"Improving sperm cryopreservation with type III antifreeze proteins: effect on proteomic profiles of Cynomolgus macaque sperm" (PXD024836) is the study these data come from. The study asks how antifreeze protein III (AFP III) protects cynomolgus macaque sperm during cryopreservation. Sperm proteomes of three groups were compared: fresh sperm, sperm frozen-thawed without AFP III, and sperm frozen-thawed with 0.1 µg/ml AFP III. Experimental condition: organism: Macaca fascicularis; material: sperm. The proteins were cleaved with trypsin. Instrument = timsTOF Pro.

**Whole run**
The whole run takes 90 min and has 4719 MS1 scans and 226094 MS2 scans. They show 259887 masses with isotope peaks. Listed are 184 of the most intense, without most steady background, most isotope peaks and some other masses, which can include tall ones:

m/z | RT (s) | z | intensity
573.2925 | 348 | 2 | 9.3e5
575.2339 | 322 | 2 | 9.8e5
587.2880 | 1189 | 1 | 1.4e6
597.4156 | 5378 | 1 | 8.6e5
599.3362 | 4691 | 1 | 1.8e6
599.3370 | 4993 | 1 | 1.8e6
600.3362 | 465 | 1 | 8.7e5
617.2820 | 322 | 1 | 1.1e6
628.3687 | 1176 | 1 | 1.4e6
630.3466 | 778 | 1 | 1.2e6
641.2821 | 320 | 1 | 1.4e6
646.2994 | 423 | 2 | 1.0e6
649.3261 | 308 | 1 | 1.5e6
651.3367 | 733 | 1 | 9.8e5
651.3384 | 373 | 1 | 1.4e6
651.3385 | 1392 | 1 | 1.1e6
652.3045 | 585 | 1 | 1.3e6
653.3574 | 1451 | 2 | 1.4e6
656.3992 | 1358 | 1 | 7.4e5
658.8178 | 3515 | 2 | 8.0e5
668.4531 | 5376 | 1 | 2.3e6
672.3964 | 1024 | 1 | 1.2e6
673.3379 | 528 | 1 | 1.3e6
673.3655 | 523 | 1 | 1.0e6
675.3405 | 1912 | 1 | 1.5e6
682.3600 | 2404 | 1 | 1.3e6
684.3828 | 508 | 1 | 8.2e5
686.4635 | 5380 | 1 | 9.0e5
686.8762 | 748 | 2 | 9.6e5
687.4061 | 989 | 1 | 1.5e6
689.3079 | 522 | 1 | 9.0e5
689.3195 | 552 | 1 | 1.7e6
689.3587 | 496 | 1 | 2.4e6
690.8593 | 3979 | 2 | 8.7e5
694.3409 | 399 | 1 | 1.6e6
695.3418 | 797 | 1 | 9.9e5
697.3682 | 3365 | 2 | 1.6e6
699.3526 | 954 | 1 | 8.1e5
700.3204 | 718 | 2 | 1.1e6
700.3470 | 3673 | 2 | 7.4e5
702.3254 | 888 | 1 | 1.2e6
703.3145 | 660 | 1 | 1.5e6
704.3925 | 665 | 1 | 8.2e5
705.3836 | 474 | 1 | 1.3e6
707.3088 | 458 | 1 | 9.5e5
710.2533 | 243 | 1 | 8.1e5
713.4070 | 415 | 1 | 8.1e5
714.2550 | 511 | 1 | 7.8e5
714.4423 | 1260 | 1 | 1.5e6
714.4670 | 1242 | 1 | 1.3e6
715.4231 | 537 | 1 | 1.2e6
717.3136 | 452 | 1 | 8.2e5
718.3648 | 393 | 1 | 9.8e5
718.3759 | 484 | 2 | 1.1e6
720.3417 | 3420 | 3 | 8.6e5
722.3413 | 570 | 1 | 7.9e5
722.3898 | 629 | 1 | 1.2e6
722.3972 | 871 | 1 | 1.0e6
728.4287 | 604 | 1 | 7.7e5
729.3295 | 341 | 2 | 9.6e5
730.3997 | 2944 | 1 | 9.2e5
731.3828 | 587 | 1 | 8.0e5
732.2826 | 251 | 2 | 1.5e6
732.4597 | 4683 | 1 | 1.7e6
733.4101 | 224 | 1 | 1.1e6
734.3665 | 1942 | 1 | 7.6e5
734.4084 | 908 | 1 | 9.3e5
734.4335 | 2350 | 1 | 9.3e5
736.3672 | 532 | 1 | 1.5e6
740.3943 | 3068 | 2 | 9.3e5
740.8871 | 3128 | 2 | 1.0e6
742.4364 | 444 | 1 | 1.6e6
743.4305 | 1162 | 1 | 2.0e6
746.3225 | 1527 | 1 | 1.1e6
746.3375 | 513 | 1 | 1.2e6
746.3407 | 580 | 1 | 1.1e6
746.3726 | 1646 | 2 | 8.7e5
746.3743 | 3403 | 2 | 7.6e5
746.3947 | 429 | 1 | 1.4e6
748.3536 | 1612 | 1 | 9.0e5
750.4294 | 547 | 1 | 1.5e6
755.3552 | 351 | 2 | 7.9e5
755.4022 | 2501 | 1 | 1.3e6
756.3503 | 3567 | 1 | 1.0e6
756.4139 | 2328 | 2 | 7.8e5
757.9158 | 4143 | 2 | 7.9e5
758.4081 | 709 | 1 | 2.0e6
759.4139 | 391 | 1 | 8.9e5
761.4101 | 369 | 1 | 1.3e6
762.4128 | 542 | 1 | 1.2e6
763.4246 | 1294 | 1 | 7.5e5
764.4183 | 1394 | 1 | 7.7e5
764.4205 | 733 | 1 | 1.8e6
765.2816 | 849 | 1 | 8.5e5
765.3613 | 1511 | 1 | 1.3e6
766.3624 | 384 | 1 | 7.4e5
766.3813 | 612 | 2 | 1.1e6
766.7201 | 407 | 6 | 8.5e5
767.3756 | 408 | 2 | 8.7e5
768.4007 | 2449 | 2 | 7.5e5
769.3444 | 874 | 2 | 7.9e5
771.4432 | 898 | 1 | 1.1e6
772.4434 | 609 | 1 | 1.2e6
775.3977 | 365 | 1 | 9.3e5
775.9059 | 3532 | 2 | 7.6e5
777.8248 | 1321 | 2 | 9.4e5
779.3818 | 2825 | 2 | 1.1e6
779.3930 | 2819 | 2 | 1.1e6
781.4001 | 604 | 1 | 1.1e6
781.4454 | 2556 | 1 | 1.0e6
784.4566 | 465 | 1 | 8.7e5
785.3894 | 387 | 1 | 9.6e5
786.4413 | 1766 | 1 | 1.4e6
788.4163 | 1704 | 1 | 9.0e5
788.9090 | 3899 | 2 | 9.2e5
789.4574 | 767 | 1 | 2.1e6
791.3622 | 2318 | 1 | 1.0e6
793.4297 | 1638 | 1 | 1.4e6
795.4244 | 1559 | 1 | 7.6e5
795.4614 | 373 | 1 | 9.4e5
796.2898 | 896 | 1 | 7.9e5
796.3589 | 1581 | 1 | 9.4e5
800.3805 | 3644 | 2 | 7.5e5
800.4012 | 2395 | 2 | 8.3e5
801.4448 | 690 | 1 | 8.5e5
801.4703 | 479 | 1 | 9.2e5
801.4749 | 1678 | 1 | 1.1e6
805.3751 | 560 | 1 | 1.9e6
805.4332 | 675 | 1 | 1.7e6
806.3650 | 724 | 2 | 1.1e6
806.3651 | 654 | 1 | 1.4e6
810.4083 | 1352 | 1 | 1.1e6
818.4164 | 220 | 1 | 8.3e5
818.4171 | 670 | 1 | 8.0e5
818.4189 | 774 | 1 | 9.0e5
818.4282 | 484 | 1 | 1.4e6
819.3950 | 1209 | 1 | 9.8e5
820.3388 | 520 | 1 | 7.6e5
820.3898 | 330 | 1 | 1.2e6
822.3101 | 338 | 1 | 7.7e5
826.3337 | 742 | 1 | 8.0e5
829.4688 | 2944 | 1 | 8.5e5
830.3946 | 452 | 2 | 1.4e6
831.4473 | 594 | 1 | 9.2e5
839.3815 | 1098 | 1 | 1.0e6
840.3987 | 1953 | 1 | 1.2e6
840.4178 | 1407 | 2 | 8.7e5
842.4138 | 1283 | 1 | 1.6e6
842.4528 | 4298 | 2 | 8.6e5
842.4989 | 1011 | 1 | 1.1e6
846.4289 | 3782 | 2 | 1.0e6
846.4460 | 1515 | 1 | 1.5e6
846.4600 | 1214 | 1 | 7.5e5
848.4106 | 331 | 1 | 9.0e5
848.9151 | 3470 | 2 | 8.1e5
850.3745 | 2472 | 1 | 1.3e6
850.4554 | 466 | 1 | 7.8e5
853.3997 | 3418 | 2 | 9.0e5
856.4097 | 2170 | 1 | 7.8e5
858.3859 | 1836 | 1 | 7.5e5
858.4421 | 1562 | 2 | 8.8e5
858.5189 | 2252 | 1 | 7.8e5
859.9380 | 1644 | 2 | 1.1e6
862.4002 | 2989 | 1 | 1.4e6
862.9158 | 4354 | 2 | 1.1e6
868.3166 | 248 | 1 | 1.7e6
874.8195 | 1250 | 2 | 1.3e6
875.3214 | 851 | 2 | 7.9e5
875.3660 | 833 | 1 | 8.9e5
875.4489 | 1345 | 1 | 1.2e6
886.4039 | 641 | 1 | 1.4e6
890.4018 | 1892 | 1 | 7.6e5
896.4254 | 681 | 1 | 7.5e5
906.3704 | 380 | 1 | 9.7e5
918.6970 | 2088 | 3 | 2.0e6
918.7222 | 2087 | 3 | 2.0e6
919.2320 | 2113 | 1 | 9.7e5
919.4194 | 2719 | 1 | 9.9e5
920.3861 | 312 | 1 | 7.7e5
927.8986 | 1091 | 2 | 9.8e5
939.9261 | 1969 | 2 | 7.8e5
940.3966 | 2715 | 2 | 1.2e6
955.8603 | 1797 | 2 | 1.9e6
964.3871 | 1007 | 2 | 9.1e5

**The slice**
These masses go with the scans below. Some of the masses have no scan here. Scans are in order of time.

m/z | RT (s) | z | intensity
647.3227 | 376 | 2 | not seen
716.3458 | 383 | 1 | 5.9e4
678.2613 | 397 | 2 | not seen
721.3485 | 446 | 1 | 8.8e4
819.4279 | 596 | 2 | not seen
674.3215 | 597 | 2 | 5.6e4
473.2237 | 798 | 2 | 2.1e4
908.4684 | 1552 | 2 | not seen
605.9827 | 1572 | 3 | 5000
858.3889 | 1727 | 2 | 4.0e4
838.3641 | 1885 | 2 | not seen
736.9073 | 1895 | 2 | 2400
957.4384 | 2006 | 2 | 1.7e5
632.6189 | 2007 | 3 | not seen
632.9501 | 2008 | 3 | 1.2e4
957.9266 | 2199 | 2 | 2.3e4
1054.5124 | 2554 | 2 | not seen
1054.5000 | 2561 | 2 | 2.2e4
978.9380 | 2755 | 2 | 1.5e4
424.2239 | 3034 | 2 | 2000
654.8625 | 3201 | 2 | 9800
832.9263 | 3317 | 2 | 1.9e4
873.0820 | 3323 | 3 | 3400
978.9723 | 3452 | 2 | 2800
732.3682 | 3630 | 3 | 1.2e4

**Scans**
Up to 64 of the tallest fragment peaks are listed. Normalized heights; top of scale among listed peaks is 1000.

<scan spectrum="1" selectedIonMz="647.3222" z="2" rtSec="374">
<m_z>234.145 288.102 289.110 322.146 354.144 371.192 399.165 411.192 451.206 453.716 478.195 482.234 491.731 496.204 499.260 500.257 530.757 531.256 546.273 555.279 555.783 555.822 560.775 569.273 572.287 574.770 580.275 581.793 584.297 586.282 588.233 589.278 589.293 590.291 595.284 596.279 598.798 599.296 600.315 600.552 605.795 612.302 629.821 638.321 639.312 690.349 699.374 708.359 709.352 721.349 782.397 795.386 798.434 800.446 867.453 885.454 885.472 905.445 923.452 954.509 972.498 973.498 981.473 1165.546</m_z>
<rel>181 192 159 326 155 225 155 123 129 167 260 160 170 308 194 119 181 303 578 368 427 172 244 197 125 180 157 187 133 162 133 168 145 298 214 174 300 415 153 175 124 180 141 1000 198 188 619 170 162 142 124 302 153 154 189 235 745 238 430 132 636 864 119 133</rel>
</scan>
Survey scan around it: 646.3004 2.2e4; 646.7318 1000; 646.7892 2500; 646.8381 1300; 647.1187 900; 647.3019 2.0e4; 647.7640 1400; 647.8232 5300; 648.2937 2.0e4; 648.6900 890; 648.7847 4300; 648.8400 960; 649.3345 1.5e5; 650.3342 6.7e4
Best hit: PSHSSVISQHSK
Confidence: very high, 99%
Other possibilities: none found
Fragment assignments: [(638.321, "prec-H2O++"), (885.472, "y8+"), (972.498, "y9+"), (699.374, "y6+"), (546.273, "y10-H2O++"), (923.452, "b9+"), (555.783, "y10++ M+1"), (599.296, "y11++ M+1"), (555.279, "y10++"), (322.146, "b3+"), (496.204, "b5+"), (795.386, "b8+"), (598.798, "y11++"), (590.291, "y11-NH3++"), (478.195, "b5-H2O+"), (905.445, "b9-H2O+"), (595.284, "b6+"), (569.273, "y5-NH3+"), (499.260, "y4+"), (867.453, "y8-H2O+"), (690.349, "b7-H2O+"), (234.145, "y2+"), (530.757, "b10++"), (708.359, "b7+"), (453.716, "b9-NH3++"), (586.282, "y5+"), (482.234, "y4-NH3+"), (798.434, "y7+"), (954.509, "y9-H2O+"), (411.192, "internal HSSV")]

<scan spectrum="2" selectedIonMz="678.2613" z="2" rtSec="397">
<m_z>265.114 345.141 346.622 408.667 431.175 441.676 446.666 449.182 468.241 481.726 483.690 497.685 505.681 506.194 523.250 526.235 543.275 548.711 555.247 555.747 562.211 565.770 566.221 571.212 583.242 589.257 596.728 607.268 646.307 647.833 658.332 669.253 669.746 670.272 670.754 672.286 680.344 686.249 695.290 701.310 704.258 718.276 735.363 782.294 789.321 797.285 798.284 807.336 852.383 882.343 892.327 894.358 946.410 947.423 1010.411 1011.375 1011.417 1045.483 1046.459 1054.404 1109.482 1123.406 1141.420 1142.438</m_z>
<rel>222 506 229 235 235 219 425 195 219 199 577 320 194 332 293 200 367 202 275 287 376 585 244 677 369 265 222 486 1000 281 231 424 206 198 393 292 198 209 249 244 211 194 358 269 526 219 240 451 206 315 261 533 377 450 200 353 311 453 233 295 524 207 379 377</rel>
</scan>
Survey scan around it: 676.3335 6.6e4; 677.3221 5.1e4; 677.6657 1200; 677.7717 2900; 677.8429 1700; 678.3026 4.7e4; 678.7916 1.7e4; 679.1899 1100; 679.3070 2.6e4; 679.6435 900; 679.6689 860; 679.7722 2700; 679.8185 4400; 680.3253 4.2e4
Best hit: DVSC[Carbamidomethyl]SHSHTYY
Confidence: very high, 99%
Other possibilities: none found
Fragment assignments: [(571.212, "y9++"), (894.358, "y7+"), (789.321, "y6-H2O+"), (345.141, "y2+"), (807.336, "y6+"), (446.666, "b8-H2O++"), (669.253, "prec-H2O++"), (1141.420, "y9+"), (562.211, "y9-H2O++"), (583.242, "y4+"), (1011.375, "b9+"), (506.194, "b9++"), (1054.404, "y8+"), (892.327, "b8-H2O+"), (686.249, "b6+"), (1123.406, "y9-H2O+"), (669.746, "prec-NH3++"), (670.272, "y5+"), (449.182, "internal SHSH")]

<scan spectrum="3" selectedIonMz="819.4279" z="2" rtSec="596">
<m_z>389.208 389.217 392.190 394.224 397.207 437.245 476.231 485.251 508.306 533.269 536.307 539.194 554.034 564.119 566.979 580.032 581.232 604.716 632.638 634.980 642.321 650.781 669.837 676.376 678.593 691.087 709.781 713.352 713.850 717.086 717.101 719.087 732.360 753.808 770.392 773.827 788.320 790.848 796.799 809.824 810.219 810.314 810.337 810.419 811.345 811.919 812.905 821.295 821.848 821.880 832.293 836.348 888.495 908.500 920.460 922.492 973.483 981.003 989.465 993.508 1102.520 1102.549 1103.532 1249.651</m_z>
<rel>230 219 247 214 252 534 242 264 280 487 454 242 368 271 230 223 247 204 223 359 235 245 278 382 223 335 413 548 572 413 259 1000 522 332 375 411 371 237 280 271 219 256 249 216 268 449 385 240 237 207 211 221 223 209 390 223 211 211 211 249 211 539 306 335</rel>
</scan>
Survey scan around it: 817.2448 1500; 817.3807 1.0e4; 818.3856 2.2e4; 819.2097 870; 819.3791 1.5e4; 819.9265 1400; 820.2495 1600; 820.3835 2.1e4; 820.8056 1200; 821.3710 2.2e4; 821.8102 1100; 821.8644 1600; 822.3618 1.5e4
Best hit: VLSHVIEQANASQNK
Confidence: very high, 99%
Other possibilities: none found
Fragment assignments: [(713.850, "y13++ M+1"), (713.352, "y13++"), (1102.549, "y10+"), (437.245, "b4+"), (732.360, "y7+"), (1249.651, "b12+"), (669.837, "y12++"), (888.495, "b8-H2O+"), (389.217, "y3+"), (810.419, "prec-H2O++"), (989.465, "y9+")]

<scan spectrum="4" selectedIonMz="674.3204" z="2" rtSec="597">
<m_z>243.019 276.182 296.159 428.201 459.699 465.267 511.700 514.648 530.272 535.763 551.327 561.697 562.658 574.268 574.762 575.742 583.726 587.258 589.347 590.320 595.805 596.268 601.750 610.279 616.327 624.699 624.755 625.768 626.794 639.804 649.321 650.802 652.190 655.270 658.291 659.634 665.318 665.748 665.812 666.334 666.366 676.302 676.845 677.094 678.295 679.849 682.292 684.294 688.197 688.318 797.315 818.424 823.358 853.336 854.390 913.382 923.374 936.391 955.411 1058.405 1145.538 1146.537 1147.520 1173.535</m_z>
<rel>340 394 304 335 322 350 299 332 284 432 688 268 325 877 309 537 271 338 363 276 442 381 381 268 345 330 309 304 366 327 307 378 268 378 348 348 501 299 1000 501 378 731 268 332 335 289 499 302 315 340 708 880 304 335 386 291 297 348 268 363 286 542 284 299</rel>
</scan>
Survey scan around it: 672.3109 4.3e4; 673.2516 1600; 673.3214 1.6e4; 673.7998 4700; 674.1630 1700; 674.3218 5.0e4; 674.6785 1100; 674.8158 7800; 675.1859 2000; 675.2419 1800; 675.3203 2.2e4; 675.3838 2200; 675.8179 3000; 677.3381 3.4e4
Best hit: PSPIRDEC[Carbamidomethyl]FAR
Confidence: moderate, 65%
Other possibilities: none found
Fragment assignments: [(665.812, "prec-NH3++"), (797.315, "y6+"), (551.327, "b5+"), (1146.537, "y9-NH3+"), (665.318, "prec-H2O++"), (682.292, "y5+"), (666.366, "b6+"), (936.391, "y7-NH3+"), (587.258, "b10++"), (649.321, "b6-NH3+"), (1173.535, "b10+"), (1145.538, "y9-H2O+"), (955.411, "b8+")]

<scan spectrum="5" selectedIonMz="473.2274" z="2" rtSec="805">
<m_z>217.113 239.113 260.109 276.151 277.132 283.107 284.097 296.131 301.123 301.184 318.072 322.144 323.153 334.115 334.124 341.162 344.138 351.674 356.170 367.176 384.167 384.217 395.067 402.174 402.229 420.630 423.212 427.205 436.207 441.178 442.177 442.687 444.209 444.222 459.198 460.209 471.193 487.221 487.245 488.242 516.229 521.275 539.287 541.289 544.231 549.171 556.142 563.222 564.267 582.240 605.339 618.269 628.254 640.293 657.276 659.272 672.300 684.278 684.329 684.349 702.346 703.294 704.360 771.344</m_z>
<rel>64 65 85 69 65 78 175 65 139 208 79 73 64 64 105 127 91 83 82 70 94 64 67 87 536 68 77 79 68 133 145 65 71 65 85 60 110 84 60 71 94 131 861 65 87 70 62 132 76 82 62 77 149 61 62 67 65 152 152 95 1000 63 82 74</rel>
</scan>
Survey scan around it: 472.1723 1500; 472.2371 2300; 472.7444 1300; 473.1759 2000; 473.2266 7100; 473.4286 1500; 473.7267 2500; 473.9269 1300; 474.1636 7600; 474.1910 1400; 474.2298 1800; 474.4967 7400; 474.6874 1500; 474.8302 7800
Best hit: GWYHTGPK
Confidence: very high, 99%
Other possibilities: none found
Fragment assignments: [(702.346, "y6+"), (539.287, "y5+"), (402.229, "y4+"), (301.184, "y3+"), (684.278, "b6-H2O+"), (301.123, "internal YH"), (521.275, "y5-H2O+"), (402.174, "internal YHT"), (351.674, "y6++"), (436.207, "y7-NH3++"), (296.131, "internal HTG"), (239.113, "internal HT"), (384.217, "y4-H2O+")]

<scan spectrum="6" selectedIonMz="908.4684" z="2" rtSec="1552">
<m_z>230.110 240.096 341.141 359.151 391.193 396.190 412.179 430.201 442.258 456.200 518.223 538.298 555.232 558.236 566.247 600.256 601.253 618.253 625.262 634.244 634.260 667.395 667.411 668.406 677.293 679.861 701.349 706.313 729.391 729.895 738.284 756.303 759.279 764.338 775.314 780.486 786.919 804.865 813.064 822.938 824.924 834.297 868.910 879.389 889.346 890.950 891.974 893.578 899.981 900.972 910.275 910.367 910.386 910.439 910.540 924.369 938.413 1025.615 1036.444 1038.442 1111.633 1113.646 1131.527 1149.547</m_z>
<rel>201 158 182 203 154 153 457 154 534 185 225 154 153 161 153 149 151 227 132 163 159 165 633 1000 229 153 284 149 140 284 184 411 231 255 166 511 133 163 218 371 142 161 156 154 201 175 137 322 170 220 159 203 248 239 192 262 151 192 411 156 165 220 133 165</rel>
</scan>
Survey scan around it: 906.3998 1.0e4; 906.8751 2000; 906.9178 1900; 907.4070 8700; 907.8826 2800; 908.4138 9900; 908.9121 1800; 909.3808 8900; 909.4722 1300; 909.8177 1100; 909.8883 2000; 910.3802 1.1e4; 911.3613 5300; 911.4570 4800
Best hit: TAGEASTSSMLIPKPPTK
Confidence: high, 90%
Other possibilities: none found
Fragment assignments: [(667.411, "y6+"), (442.258, "y4+"), (780.486, "y7+"), (412.179, "b5-H2O+"), (1036.444, "b11+"), (893.578, "y8+"), (618.253, "b7+"), (359.151, "b4+"), (230.110, "b3+"), (341.141, "b4-H2O+"), (1111.633, "y10+"), (1149.547, "b12+"), (600.256, "b7-H2O+"), (729.391, "y14++"), (1131.527, "b12-H2O+")]

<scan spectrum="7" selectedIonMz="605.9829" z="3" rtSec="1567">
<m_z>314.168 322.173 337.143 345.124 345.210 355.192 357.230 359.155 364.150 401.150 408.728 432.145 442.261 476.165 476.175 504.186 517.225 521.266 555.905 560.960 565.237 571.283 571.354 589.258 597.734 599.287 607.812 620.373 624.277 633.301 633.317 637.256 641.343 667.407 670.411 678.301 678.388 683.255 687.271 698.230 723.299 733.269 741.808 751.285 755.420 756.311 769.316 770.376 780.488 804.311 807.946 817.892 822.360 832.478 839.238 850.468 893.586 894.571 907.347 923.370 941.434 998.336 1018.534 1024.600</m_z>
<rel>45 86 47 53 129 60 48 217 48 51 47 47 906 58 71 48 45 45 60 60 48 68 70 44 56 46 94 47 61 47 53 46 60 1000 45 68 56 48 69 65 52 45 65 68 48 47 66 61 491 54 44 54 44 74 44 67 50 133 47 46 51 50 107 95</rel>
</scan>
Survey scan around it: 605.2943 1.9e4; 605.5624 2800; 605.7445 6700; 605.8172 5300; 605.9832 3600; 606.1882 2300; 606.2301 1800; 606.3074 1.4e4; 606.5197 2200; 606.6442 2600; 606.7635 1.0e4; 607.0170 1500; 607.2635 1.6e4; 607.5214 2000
Same neutral mass as scan 6, at another charge and at about the same time. The peaks in common include scan 6's b4+, y4+, y6+, y7+ and y8+.
Best hit: TAGEASTSSMLIPKPPTK
Confidence: high, 90%
Other possibilities: none found
Fragment assignments: [(667.407, "y6+"), (442.261, "y4+"), (780.488, "y7+"), (359.155, "b4+"), (345.210, "y3+"), (1024.600, "y9+"), (893.586, "y8+"), (923.370, "b10+"), (517.225, "b6+")]

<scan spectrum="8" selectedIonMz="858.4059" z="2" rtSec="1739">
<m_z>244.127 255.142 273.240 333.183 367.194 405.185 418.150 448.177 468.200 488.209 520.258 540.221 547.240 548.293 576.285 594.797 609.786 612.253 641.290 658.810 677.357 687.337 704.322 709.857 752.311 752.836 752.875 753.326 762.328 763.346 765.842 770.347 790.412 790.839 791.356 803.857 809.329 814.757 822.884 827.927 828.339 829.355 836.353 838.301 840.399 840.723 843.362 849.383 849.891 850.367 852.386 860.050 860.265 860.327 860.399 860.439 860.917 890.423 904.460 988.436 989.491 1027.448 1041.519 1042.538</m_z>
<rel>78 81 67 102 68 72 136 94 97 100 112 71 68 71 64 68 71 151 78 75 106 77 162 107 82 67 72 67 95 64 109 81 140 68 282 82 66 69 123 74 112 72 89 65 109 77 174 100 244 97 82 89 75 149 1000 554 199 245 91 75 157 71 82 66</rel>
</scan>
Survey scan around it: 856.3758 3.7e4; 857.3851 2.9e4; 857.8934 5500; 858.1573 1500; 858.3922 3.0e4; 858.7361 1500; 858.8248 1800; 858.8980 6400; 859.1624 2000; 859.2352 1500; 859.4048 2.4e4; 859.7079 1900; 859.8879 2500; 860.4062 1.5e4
Best hit: GNEFVQHNTWQLSR
Confidence: moderate, 80%
Other possibilities: none found
Fragment assignments: [(849.891, "prec-NH3++"), (790.412, "y6+"), (448.177, "b4+"), (904.460, "y7+"), (1041.519, "y8+"), (1027.448, "b9+"), (547.240, "b5+"), (576.285, "y9-H2O++")]

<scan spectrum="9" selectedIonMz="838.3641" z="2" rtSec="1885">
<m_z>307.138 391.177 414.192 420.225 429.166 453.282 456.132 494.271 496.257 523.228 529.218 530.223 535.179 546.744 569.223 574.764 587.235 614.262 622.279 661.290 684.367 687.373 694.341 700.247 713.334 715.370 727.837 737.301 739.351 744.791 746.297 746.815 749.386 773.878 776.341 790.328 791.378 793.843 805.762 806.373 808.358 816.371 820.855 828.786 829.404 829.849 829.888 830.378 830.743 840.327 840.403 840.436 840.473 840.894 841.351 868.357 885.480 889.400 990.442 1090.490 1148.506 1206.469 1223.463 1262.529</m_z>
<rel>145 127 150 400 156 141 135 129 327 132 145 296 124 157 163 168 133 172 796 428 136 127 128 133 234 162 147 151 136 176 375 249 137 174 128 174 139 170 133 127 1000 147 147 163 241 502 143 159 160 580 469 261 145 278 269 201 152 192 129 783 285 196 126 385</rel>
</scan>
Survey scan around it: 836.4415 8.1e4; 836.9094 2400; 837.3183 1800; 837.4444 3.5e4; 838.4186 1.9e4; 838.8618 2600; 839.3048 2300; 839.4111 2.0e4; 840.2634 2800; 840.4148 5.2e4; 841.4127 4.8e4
Best hit: AINDN[Deamidated]GPGQWSDIC[Carbamidomethyl]K
Confidence: very high, 98%
Other possibilities: none found
Fragment assignments: [(808.358, "y6+"), (622.279, "y5+"), (1090.490, "y9+"), (829.849, "prec-NH3++"), (420.225, "y3+"), (1262.529, "y11+"), (746.297, "y13++"), (868.357, "b9+"), (793.843, "y14-H2O++"), (569.223, "b6-NH3+"), (737.301, "y13-H2O++"), (414.192, "b4+"), (307.138, "y2+"), (529.218, "b5+")]

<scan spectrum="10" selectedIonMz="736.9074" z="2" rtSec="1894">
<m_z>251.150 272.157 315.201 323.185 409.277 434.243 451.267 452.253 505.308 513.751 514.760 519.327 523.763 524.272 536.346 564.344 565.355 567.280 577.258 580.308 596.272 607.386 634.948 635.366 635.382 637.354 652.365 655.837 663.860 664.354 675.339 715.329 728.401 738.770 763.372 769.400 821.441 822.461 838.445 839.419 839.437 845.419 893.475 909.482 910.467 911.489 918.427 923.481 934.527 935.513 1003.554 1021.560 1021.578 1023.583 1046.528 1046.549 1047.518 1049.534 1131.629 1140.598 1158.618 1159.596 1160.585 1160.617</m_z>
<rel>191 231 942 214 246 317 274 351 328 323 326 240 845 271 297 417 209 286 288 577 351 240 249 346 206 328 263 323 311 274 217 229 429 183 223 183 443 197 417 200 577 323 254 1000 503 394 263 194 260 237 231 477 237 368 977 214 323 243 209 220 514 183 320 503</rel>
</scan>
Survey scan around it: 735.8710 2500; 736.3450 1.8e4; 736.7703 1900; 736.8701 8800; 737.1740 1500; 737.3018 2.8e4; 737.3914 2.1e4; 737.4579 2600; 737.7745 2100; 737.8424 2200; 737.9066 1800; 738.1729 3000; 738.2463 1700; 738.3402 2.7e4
Best hit: SLILHAADISHPAK
Confidence: very high, 99%
Other possibilities: none found
Fragment assignments: [(909.482, "y9+"), (1046.528, "y10+"), (315.201, "y3+"), (523.763, "y10++"), (580.308, "y11++"), (1158.618, "b11+"), (1021.560, "b10+"), (821.441, "b8+"), (728.401, "prec-NH3++"), (564.344, "b5+"), (838.445, "y8+"), (452.253, "y4+"), (514.760, "y10-H2O++"), (663.860, "b13++"), (652.365, "y6+"), (934.527, "b9+"), (409.277, "b4-H2O+"), (607.386, "a6+"), (1003.554, "b10-H2O+"), (1140.598, "b11-H2O+"), (635.382, "b6+"), (251.150, "internal LH"), (1159.596, "y11+")]

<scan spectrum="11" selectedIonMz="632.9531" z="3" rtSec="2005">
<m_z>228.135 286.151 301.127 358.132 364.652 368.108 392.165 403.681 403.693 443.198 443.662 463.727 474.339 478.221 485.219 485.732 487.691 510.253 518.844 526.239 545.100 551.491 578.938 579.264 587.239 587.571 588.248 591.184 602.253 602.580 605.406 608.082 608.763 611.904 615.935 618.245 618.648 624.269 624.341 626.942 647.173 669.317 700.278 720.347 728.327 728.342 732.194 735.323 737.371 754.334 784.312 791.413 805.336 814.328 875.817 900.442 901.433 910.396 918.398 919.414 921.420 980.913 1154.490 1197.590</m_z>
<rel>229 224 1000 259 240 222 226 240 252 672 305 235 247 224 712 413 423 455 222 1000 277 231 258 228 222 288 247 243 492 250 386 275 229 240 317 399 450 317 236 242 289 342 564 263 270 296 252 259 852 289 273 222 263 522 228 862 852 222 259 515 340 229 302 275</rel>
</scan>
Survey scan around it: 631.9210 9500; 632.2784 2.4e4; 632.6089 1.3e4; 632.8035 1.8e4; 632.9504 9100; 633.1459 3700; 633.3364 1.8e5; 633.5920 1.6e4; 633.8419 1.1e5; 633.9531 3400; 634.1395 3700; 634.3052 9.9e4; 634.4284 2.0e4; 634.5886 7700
Best hit: unidentified

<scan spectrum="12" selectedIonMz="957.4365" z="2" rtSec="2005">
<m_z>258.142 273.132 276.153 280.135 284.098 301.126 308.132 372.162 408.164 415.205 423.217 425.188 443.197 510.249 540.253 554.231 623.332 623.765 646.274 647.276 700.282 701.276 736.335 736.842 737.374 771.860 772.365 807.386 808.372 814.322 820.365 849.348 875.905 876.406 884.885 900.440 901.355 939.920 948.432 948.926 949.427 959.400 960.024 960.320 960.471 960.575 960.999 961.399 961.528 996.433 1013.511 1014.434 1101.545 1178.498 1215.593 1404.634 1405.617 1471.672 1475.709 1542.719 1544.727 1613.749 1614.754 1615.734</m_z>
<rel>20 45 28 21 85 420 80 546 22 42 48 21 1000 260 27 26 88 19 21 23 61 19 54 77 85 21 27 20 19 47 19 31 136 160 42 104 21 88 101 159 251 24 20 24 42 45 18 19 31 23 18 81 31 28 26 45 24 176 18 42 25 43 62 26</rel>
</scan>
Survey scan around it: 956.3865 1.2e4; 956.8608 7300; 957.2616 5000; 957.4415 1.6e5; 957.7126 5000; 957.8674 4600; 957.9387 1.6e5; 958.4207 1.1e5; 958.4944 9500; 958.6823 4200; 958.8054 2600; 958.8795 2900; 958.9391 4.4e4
Best hit: YHAAPC[Carbamidomethyl]NSIYNISFEK
Confidence: very high, 99%
Other possibilities: none found
Fragment assignments: [(443.197, "b4+"), (372.162, "b3+"), (301.126, "b2+"), (510.249, "y4+"), (949.427, "prec-NH3++ M+1"), (1471.672, "y12+"), (876.406, "y15++ M+1"), (948.926, "prec-NH3++"), (875.905, "y15++"), (900.440, "y7+"), (948.432, "prec-H2O++"), (623.332, "y5+"), (737.374, "y6+"), (1014.434, "b9+"), (736.842, "y12++ M+1"), (1614.754, "y14+ M+1"), (700.282, "b6+"), (736.335, "y12++"), (423.217, "y3+"), (814.322, "b7+"), (1404.634, "b12+"), (273.132, "a2+"), (1613.749, "y14+"), (415.205, "a4+"), (1542.719, "y13+"), (276.153, "y2+"), (772.365, "y13++ M+1"), (540.253, "b5+"), (996.433, "b9-H2O+"), (646.274, "b11++"), (901.355, "b8+"), (425.188, "b4-H2O+"), (771.860, "y13++"), (258.142, "y2-H2O+"), (807.386, "y14++"), (1013.511, "y8+")]

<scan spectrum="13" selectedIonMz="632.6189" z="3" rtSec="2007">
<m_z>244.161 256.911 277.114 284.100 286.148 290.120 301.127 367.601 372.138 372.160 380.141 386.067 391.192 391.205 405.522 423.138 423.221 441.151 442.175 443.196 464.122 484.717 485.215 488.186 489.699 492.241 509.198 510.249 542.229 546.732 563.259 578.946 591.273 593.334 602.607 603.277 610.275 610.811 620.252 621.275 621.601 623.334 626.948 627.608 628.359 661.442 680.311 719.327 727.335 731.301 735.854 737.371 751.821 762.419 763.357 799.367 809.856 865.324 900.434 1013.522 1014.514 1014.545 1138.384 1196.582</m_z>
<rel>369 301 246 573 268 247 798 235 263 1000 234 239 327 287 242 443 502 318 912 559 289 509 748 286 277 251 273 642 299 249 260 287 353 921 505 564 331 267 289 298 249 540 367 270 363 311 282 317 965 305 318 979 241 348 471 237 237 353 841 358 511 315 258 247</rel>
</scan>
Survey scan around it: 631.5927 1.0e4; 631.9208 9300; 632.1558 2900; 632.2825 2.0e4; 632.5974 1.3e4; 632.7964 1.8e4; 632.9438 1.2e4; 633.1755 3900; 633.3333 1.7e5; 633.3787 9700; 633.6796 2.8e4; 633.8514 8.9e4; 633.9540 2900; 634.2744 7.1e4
Compared with scan 12, the neutral mass is about 18.02 Da lighter. The peaks in common include that scan's b3+, b4+, y3+, y4+, y5+, y6+, y7+ and y8+. Shifted by that mass, divided by the ion's charge: scan 12's y12++ to 727.335.
Best hit: YHAAPC[Carbamidomethyl]NS[Dehydrated]IYNISFEK
Confidence: high, 85%
Other possibilities: none found
Fragment assignments: [(372.160, "b3+"), (737.371, "y6+"), (727.335, "y12++"), (442.175, "b8++"), (900.434, "y7+"), (301.127, "b2+"), (510.249, "y4+"), (443.196, "b4+"), (623.334, "y5+"), (423.221, "y3+"), (626.948, "prec-NH3+++"), (1013.522, "y8+"), (865.324, "b8-H2O+"), (391.192, "internal IYN"), (441.151, "internal PC[Carbamidomethyl]NS[Dehydrated]"), (492.241, "y4-H2O+"), (1196.582, "y10+")]

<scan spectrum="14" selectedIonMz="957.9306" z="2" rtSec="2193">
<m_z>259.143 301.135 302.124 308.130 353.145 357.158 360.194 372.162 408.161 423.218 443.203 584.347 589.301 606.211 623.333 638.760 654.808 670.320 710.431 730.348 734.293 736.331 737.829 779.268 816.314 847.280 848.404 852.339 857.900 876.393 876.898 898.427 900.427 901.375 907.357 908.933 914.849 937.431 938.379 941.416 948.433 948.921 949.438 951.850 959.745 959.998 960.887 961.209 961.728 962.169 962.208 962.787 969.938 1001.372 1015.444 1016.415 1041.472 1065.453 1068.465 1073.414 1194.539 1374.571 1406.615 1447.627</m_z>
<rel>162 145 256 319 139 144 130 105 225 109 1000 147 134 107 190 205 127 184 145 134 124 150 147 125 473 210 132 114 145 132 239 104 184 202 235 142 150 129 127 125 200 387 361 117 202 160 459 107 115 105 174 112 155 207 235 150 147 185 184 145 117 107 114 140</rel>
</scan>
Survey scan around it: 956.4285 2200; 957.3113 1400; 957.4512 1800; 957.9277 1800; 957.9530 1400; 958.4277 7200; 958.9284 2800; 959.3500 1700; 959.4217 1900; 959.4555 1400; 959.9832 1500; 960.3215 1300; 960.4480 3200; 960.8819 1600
Best hit: YHAAPC[Carbamidomethyl]N[Deamidated]SIYNISFEK
Confidence: very low, 20%
Other possibilities: YHAAPC[Carbamidomethyl]NSIYNISFEK isolated at M+1 (very low, 10%); YHAAPC[Carbamidomethyl]NSIYN[Deamidated]ISFEK (very low, 5%)
Fragment assignments for the first candidate: [(443.203, "b4+"), (948.921, "prec-H2O++"), (949.438, "prec-NH3++"), (876.898, "y15++ M+1"), (1015.444, "b9+"), (623.333, "y5+"), (900.427, "y7+"), (737.829, "b13-H2O++"), (301.135, "b2+"), (876.393, "y15++"), (423.218, "y3+"), (372.162, "b3+")]

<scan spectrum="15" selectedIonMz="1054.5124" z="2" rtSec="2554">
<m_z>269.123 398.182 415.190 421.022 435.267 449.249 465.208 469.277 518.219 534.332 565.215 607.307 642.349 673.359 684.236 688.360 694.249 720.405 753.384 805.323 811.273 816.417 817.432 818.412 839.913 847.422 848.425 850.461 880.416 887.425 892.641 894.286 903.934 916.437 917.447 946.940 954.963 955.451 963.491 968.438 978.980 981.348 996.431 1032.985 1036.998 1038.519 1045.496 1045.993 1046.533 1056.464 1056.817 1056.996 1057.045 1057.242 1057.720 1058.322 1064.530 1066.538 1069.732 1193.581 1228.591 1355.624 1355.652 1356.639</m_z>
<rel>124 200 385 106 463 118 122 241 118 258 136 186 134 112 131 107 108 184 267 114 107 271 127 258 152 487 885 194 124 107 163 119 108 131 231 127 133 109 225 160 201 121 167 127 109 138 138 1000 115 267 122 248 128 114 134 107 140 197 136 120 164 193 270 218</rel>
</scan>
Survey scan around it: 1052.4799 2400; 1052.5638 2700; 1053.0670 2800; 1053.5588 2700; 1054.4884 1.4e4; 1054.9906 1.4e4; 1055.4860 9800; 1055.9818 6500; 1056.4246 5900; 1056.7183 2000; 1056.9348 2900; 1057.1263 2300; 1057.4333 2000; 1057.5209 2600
Best hit: AQSQPQLYQTDQGEVFLR
Confidence: very high, 99%
Other possibilities: none found
Fragment assignments: [(1045.993, "prec-NH3++"), (847.422, "y14++"), (435.267, "y3+"), (415.190, "b4+"), (1355.652, "y11+"), (753.384, "b7+"), (534.332, "y4+"), (963.491, "y8+"), (720.405, "y6+"), (1064.530, "y9+"), (1045.496, "prec-H2O++"), (954.963, "y16++"), (916.437, "b8+"), (269.123, "b3-H2O+"), (1046.533, "y9-H2O+")]

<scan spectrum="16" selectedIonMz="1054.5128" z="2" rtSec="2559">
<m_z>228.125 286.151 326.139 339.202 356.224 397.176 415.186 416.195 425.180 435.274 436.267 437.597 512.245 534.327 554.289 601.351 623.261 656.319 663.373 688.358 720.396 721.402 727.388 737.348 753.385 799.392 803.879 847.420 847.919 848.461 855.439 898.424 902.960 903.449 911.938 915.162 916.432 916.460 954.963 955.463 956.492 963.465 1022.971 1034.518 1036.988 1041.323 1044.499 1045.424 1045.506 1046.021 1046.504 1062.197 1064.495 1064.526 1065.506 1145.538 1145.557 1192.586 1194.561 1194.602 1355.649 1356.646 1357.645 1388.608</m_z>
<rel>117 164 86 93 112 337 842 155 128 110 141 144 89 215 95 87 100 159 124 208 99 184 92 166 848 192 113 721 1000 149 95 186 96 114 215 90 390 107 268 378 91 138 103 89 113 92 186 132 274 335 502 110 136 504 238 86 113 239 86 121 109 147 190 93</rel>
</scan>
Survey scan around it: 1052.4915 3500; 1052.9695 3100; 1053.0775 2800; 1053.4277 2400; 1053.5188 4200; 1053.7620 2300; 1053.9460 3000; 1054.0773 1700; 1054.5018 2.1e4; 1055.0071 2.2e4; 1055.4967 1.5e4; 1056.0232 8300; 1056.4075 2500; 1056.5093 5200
The same precursor as scan 15 and at about the same time. Recurring here: that scan's b7+, y3+, y4+, y6+, y9+, y11+, y14++ and y16++.
Best hit: AQSQPQLYQTDQGEVFLR
Confidence: very high, 99%
Other possibilities: none found
Fragment assignments: [(847.919, "y14++ M+1"), (753.385, "b7+"), (415.186, "b4+"), (847.420, "y14++"), (1064.526, "y9+"), (1046.504, "y9-H2O+"), (955.463, "y16++ M+1"), (397.176, "b4-H2O+"), (1046.021, "prec-NH3++"), (1045.506, "prec-H2O++"), (954.963, "y16++"), (1192.586, "y10+"), (534.327, "y4+"), (1357.645, "y11+ M+2"), (898.424, "b8-H2O+"), (1044.499, "b9+"), (848.461, "y7+"), (1356.646, "y11+ M+1"), (963.465, "y8+"), (663.373, "y5+"), (1145.557, "b10+"), (435.274, "y3+"), (1355.649, "y11+"), (916.460, "b8+"), (720.396, "y6+"), (902.960, "y15-NH3++"), (339.202, "internal PQL"), (1388.608, "b12+"), (512.245, "b5+")]

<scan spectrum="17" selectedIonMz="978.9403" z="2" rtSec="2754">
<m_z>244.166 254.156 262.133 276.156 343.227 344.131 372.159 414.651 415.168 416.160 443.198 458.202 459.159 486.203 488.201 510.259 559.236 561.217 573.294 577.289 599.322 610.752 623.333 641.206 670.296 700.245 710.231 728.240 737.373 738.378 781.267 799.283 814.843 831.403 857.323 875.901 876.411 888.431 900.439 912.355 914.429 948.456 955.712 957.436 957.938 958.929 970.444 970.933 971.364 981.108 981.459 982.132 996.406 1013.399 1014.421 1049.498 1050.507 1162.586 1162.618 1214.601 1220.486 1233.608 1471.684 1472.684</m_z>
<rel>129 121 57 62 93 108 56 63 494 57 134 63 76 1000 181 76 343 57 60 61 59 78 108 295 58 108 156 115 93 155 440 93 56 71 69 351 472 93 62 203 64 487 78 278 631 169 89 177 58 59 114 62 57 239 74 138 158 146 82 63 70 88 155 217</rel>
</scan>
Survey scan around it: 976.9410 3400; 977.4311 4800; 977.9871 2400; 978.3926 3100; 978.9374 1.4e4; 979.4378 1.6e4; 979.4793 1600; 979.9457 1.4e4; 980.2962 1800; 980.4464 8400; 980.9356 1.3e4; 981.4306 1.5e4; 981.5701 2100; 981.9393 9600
Compared with scan 12, this peptide measures about 43.01 Da heavier. The peaks in common include that scan's y2+, y4+, y5+, y6+, y7+, y12+ and y15++. Moved by the same mass: that scan's b2+ to 344.131, b3+ to 415.168, b4+ to 486.203, b7+ to 857.323.
Best hit: [Carbamyl]-YHAAPC[Carbamidomethyl]NSIYNISFEK
Confidence: high, 90%
Other possibilities: none found
Fragment assignments: [(486.203, "b4+"), (415.168, "b3+"), (875.901, "y15++"), (1472.684, "y12+ M+1"), (1471.684, "y12+"), (344.131, "b2+"), (623.333, "y5+"), (737.373, "y6+"), (970.444, "prec-NH3++"), (610.752, "b10++"), (510.259, "y4+"), (459.159, "internal PC[Carbamidomethyl]NS"), (1220.486, "b10+"), (857.323, "b7+"), (1214.601, "y10+"), (900.439, "y7+"), (276.156, "y2+")]

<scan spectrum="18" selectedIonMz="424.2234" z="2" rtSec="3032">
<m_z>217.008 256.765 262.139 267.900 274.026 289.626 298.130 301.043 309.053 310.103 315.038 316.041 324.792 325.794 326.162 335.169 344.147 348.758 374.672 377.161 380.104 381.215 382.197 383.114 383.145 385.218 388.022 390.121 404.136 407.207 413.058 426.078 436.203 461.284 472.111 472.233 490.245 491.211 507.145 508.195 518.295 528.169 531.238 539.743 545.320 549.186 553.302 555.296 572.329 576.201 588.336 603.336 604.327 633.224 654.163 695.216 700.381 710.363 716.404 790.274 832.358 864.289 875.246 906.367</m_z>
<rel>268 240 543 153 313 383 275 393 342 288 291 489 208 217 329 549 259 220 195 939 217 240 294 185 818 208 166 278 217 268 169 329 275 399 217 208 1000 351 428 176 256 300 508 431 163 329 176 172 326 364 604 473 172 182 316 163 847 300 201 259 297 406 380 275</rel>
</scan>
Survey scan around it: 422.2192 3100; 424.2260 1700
Best hit: none found

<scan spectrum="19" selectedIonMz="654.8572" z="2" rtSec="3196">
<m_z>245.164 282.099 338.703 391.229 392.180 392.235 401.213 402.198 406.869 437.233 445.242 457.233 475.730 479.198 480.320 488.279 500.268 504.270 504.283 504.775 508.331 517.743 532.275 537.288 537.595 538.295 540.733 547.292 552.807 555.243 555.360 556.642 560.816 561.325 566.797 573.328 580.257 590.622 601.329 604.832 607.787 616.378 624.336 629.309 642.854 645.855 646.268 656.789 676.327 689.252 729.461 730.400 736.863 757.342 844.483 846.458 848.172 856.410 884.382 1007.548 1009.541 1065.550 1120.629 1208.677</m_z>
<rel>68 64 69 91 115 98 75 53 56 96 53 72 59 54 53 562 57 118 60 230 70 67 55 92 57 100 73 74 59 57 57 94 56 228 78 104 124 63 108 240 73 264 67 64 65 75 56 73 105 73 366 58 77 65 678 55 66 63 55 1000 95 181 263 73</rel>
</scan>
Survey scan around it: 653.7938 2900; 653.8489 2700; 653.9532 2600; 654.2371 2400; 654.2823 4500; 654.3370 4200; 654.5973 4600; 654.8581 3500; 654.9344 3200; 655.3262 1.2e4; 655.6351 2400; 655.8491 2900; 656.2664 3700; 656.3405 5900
Best hit: TSIYDIKPFPK
Confidence: very high, 99%
Other possibilities: none found
Fragment assignments: [(1007.548, "y8+"), (844.483, "y7+"), (488.279, "y4+"), (729.461, "y6+"), (616.378, "y5+"), (1120.629, "y9+"), (1065.550, "b9+"), (580.257, "b5+"), (392.180, "internal IYD"), (391.229, "y3+"), (645.855, "prec-H2O++"), (504.283, "y8++"), (560.816, "y9++")]

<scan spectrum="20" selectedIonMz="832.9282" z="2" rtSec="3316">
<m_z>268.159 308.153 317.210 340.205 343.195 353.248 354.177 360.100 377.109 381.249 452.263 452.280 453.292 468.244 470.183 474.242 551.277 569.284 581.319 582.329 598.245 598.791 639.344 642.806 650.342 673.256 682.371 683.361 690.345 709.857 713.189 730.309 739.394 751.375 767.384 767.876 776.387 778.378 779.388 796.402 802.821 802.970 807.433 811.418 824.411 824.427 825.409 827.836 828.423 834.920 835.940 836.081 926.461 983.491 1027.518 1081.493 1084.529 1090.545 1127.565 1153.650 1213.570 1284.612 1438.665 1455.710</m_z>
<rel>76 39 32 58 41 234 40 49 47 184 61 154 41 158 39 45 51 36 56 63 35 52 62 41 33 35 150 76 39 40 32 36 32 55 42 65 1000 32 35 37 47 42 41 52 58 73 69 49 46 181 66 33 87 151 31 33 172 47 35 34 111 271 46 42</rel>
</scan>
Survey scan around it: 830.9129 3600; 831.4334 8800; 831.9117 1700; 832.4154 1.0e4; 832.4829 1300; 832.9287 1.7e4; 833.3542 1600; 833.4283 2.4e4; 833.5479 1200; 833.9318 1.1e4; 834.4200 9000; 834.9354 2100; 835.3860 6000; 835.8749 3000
Best hit: IPGIAETGTWTYSLR
Confidence: very high, 99%
Other possibilities: none found
Fragment assignments: [(776.387, "y14++"), (1284.612, "y11+"), (381.249, "b4+"), (1084.529, "y9+"), (468.244, "internal PGIAE"), (452.280, "b5+"), (983.491, "y8+"), (682.371, "b7+"), (1213.570, "y10+"), (926.461, "y7+"), (268.159, "b3+"), (824.427, "prec-NH3++"), (825.409, "y6+"), (767.876, "y14-NH3++"), (639.344, "y5+"), (581.319, "b6+"), (598.791, "y10-NH3++"), (767.384, "y14-H2O++"), (642.806, "y11++"), (690.345, "y12-H2O++"), (569.284, "internal PGIAET"), (1127.565, "b11+"), (739.394, "b8+")]

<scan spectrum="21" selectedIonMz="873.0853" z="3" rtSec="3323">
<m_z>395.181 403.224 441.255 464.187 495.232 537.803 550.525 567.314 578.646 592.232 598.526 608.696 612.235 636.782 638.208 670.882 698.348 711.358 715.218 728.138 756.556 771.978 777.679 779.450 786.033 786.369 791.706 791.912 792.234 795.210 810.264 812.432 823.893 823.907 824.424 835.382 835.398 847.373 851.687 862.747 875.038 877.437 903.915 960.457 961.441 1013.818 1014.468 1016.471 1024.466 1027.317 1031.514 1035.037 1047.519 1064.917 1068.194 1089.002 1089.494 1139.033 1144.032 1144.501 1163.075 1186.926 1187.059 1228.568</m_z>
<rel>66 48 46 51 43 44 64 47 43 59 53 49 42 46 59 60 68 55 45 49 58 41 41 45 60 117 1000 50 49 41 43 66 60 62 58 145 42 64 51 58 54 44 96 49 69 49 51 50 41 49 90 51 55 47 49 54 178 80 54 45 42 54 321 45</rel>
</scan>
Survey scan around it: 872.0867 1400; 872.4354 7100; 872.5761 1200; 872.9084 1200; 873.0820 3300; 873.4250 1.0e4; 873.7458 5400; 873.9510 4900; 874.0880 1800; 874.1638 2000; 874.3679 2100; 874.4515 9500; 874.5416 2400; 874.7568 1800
Best hit: LMPVEQLLMYQQHTSHYDLDR
Confidence: high, 90%
Other possibilities: none found
Fragment assignments: [(791.706, "y19+++"), (1187.059, "y19++"), (903.915, "y14++"), (698.348, "b6+"), (847.373, "y13++"), (1089.002, "y17++"), (960.457, "y15++"), (403.224, "y3+"), (441.255, "b4+"), (1024.466, "y16++")]

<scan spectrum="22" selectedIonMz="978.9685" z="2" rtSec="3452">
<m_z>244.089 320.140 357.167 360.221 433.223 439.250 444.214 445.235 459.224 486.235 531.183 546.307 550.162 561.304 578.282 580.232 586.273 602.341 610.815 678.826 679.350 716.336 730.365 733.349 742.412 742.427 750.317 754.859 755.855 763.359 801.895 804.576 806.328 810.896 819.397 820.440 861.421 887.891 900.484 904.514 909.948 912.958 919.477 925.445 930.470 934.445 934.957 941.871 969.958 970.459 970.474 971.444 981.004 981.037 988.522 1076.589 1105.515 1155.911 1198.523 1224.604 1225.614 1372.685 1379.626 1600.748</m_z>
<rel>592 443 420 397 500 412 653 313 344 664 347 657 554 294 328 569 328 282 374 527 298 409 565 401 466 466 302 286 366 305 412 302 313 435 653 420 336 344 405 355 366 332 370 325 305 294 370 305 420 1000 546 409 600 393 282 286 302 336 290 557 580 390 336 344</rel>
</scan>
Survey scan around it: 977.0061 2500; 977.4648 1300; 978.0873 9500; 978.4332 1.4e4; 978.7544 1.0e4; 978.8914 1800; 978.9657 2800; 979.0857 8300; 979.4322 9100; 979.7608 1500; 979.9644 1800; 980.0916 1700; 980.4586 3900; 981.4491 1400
Best hit: DQLQTFSEEHPVLLTEA
Confidence: very high, 99%
Other possibilities: none found
Fragment assignments: [(970.459, "prec-NH3++"), (546.307, "y5+"), (819.397, "b14++"), (244.089, "b2+"), (1225.614, "y11+ M+1"), (1224.604, "y11+"), (433.223, "y4+"), (742.427, "y7+"), (320.140, "y3+"), (810.896, "b14-NH3++"), (357.167, "b3+"), (969.958, "prec-H2O++"), (733.349, "b6+"), (1600.748, "y14+"), (861.421, "b15-NH3++"), (912.958, "y16-NH3++"), (586.273, "b5+"), (925.445, "b16-H2O++"), (934.445, "b16++")]

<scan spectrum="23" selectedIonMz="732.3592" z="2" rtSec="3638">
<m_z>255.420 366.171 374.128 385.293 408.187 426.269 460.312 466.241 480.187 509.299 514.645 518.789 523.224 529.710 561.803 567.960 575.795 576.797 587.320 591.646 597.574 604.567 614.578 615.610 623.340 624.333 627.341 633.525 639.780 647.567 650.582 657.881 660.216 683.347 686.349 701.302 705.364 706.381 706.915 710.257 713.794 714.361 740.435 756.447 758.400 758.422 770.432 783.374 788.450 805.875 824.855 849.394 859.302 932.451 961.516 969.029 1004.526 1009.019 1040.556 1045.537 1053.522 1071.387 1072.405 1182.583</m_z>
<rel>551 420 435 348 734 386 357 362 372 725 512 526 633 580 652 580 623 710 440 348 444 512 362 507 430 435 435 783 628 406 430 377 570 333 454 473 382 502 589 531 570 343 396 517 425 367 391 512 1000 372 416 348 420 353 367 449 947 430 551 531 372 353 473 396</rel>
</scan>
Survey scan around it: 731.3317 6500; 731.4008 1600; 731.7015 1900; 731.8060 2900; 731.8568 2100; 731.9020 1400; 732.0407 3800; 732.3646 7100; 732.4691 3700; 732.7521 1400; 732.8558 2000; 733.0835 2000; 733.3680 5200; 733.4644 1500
Best hit: none found

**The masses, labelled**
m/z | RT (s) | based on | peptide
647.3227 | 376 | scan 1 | PSHSSVISQHSK
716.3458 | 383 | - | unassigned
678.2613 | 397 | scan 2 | DVSC[Carbamidomethyl]SHSHTYY
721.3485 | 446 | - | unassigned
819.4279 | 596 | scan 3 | VLSHVIEQANASQNK
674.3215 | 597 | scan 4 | PSPIRDEC[Carbamidomethyl]FAR (uncertain)
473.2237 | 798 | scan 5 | GWYHTGPK
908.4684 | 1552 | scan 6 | TAGEASTSSMLIPKPPTK
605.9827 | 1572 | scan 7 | TAGEASTSSMLIPKPPTK
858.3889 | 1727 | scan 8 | GNEFVQHNTWQLSR (uncertain)
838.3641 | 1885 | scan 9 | AINDN[Deamidated]GPGQWSDIC[Carbamidomethyl]K
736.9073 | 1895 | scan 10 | SLILHAADISHPAK
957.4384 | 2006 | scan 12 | YHAAPC[Carbamidomethyl]NSIYNISFEK
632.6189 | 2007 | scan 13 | YHAAPC[Carbamidomethyl]NS[Dehydrated]IYNISFEK
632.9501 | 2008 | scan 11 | unassigned
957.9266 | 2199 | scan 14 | YHAAPC[Carbamidomethyl]N[Deamidated]SIYNISFEK (only a guess)
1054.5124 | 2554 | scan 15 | AQSQPQLYQTDQGEVFLR
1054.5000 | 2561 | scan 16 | AQSQPQLYQTDQGEVFLR
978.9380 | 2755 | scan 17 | [Carbamyl]-YHAAPC[Carbamidomethyl]NSIYNISFEK
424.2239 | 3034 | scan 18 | unassigned
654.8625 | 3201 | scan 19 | TSIYDIKPFPK
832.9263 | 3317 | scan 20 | IPGIAETGTWTYSLR
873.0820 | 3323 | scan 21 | LMPVEQLLMYQQHTSHYDLDR
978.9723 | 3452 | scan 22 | DQLQTFSEEHPVLLTEA
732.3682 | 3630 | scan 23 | unassigned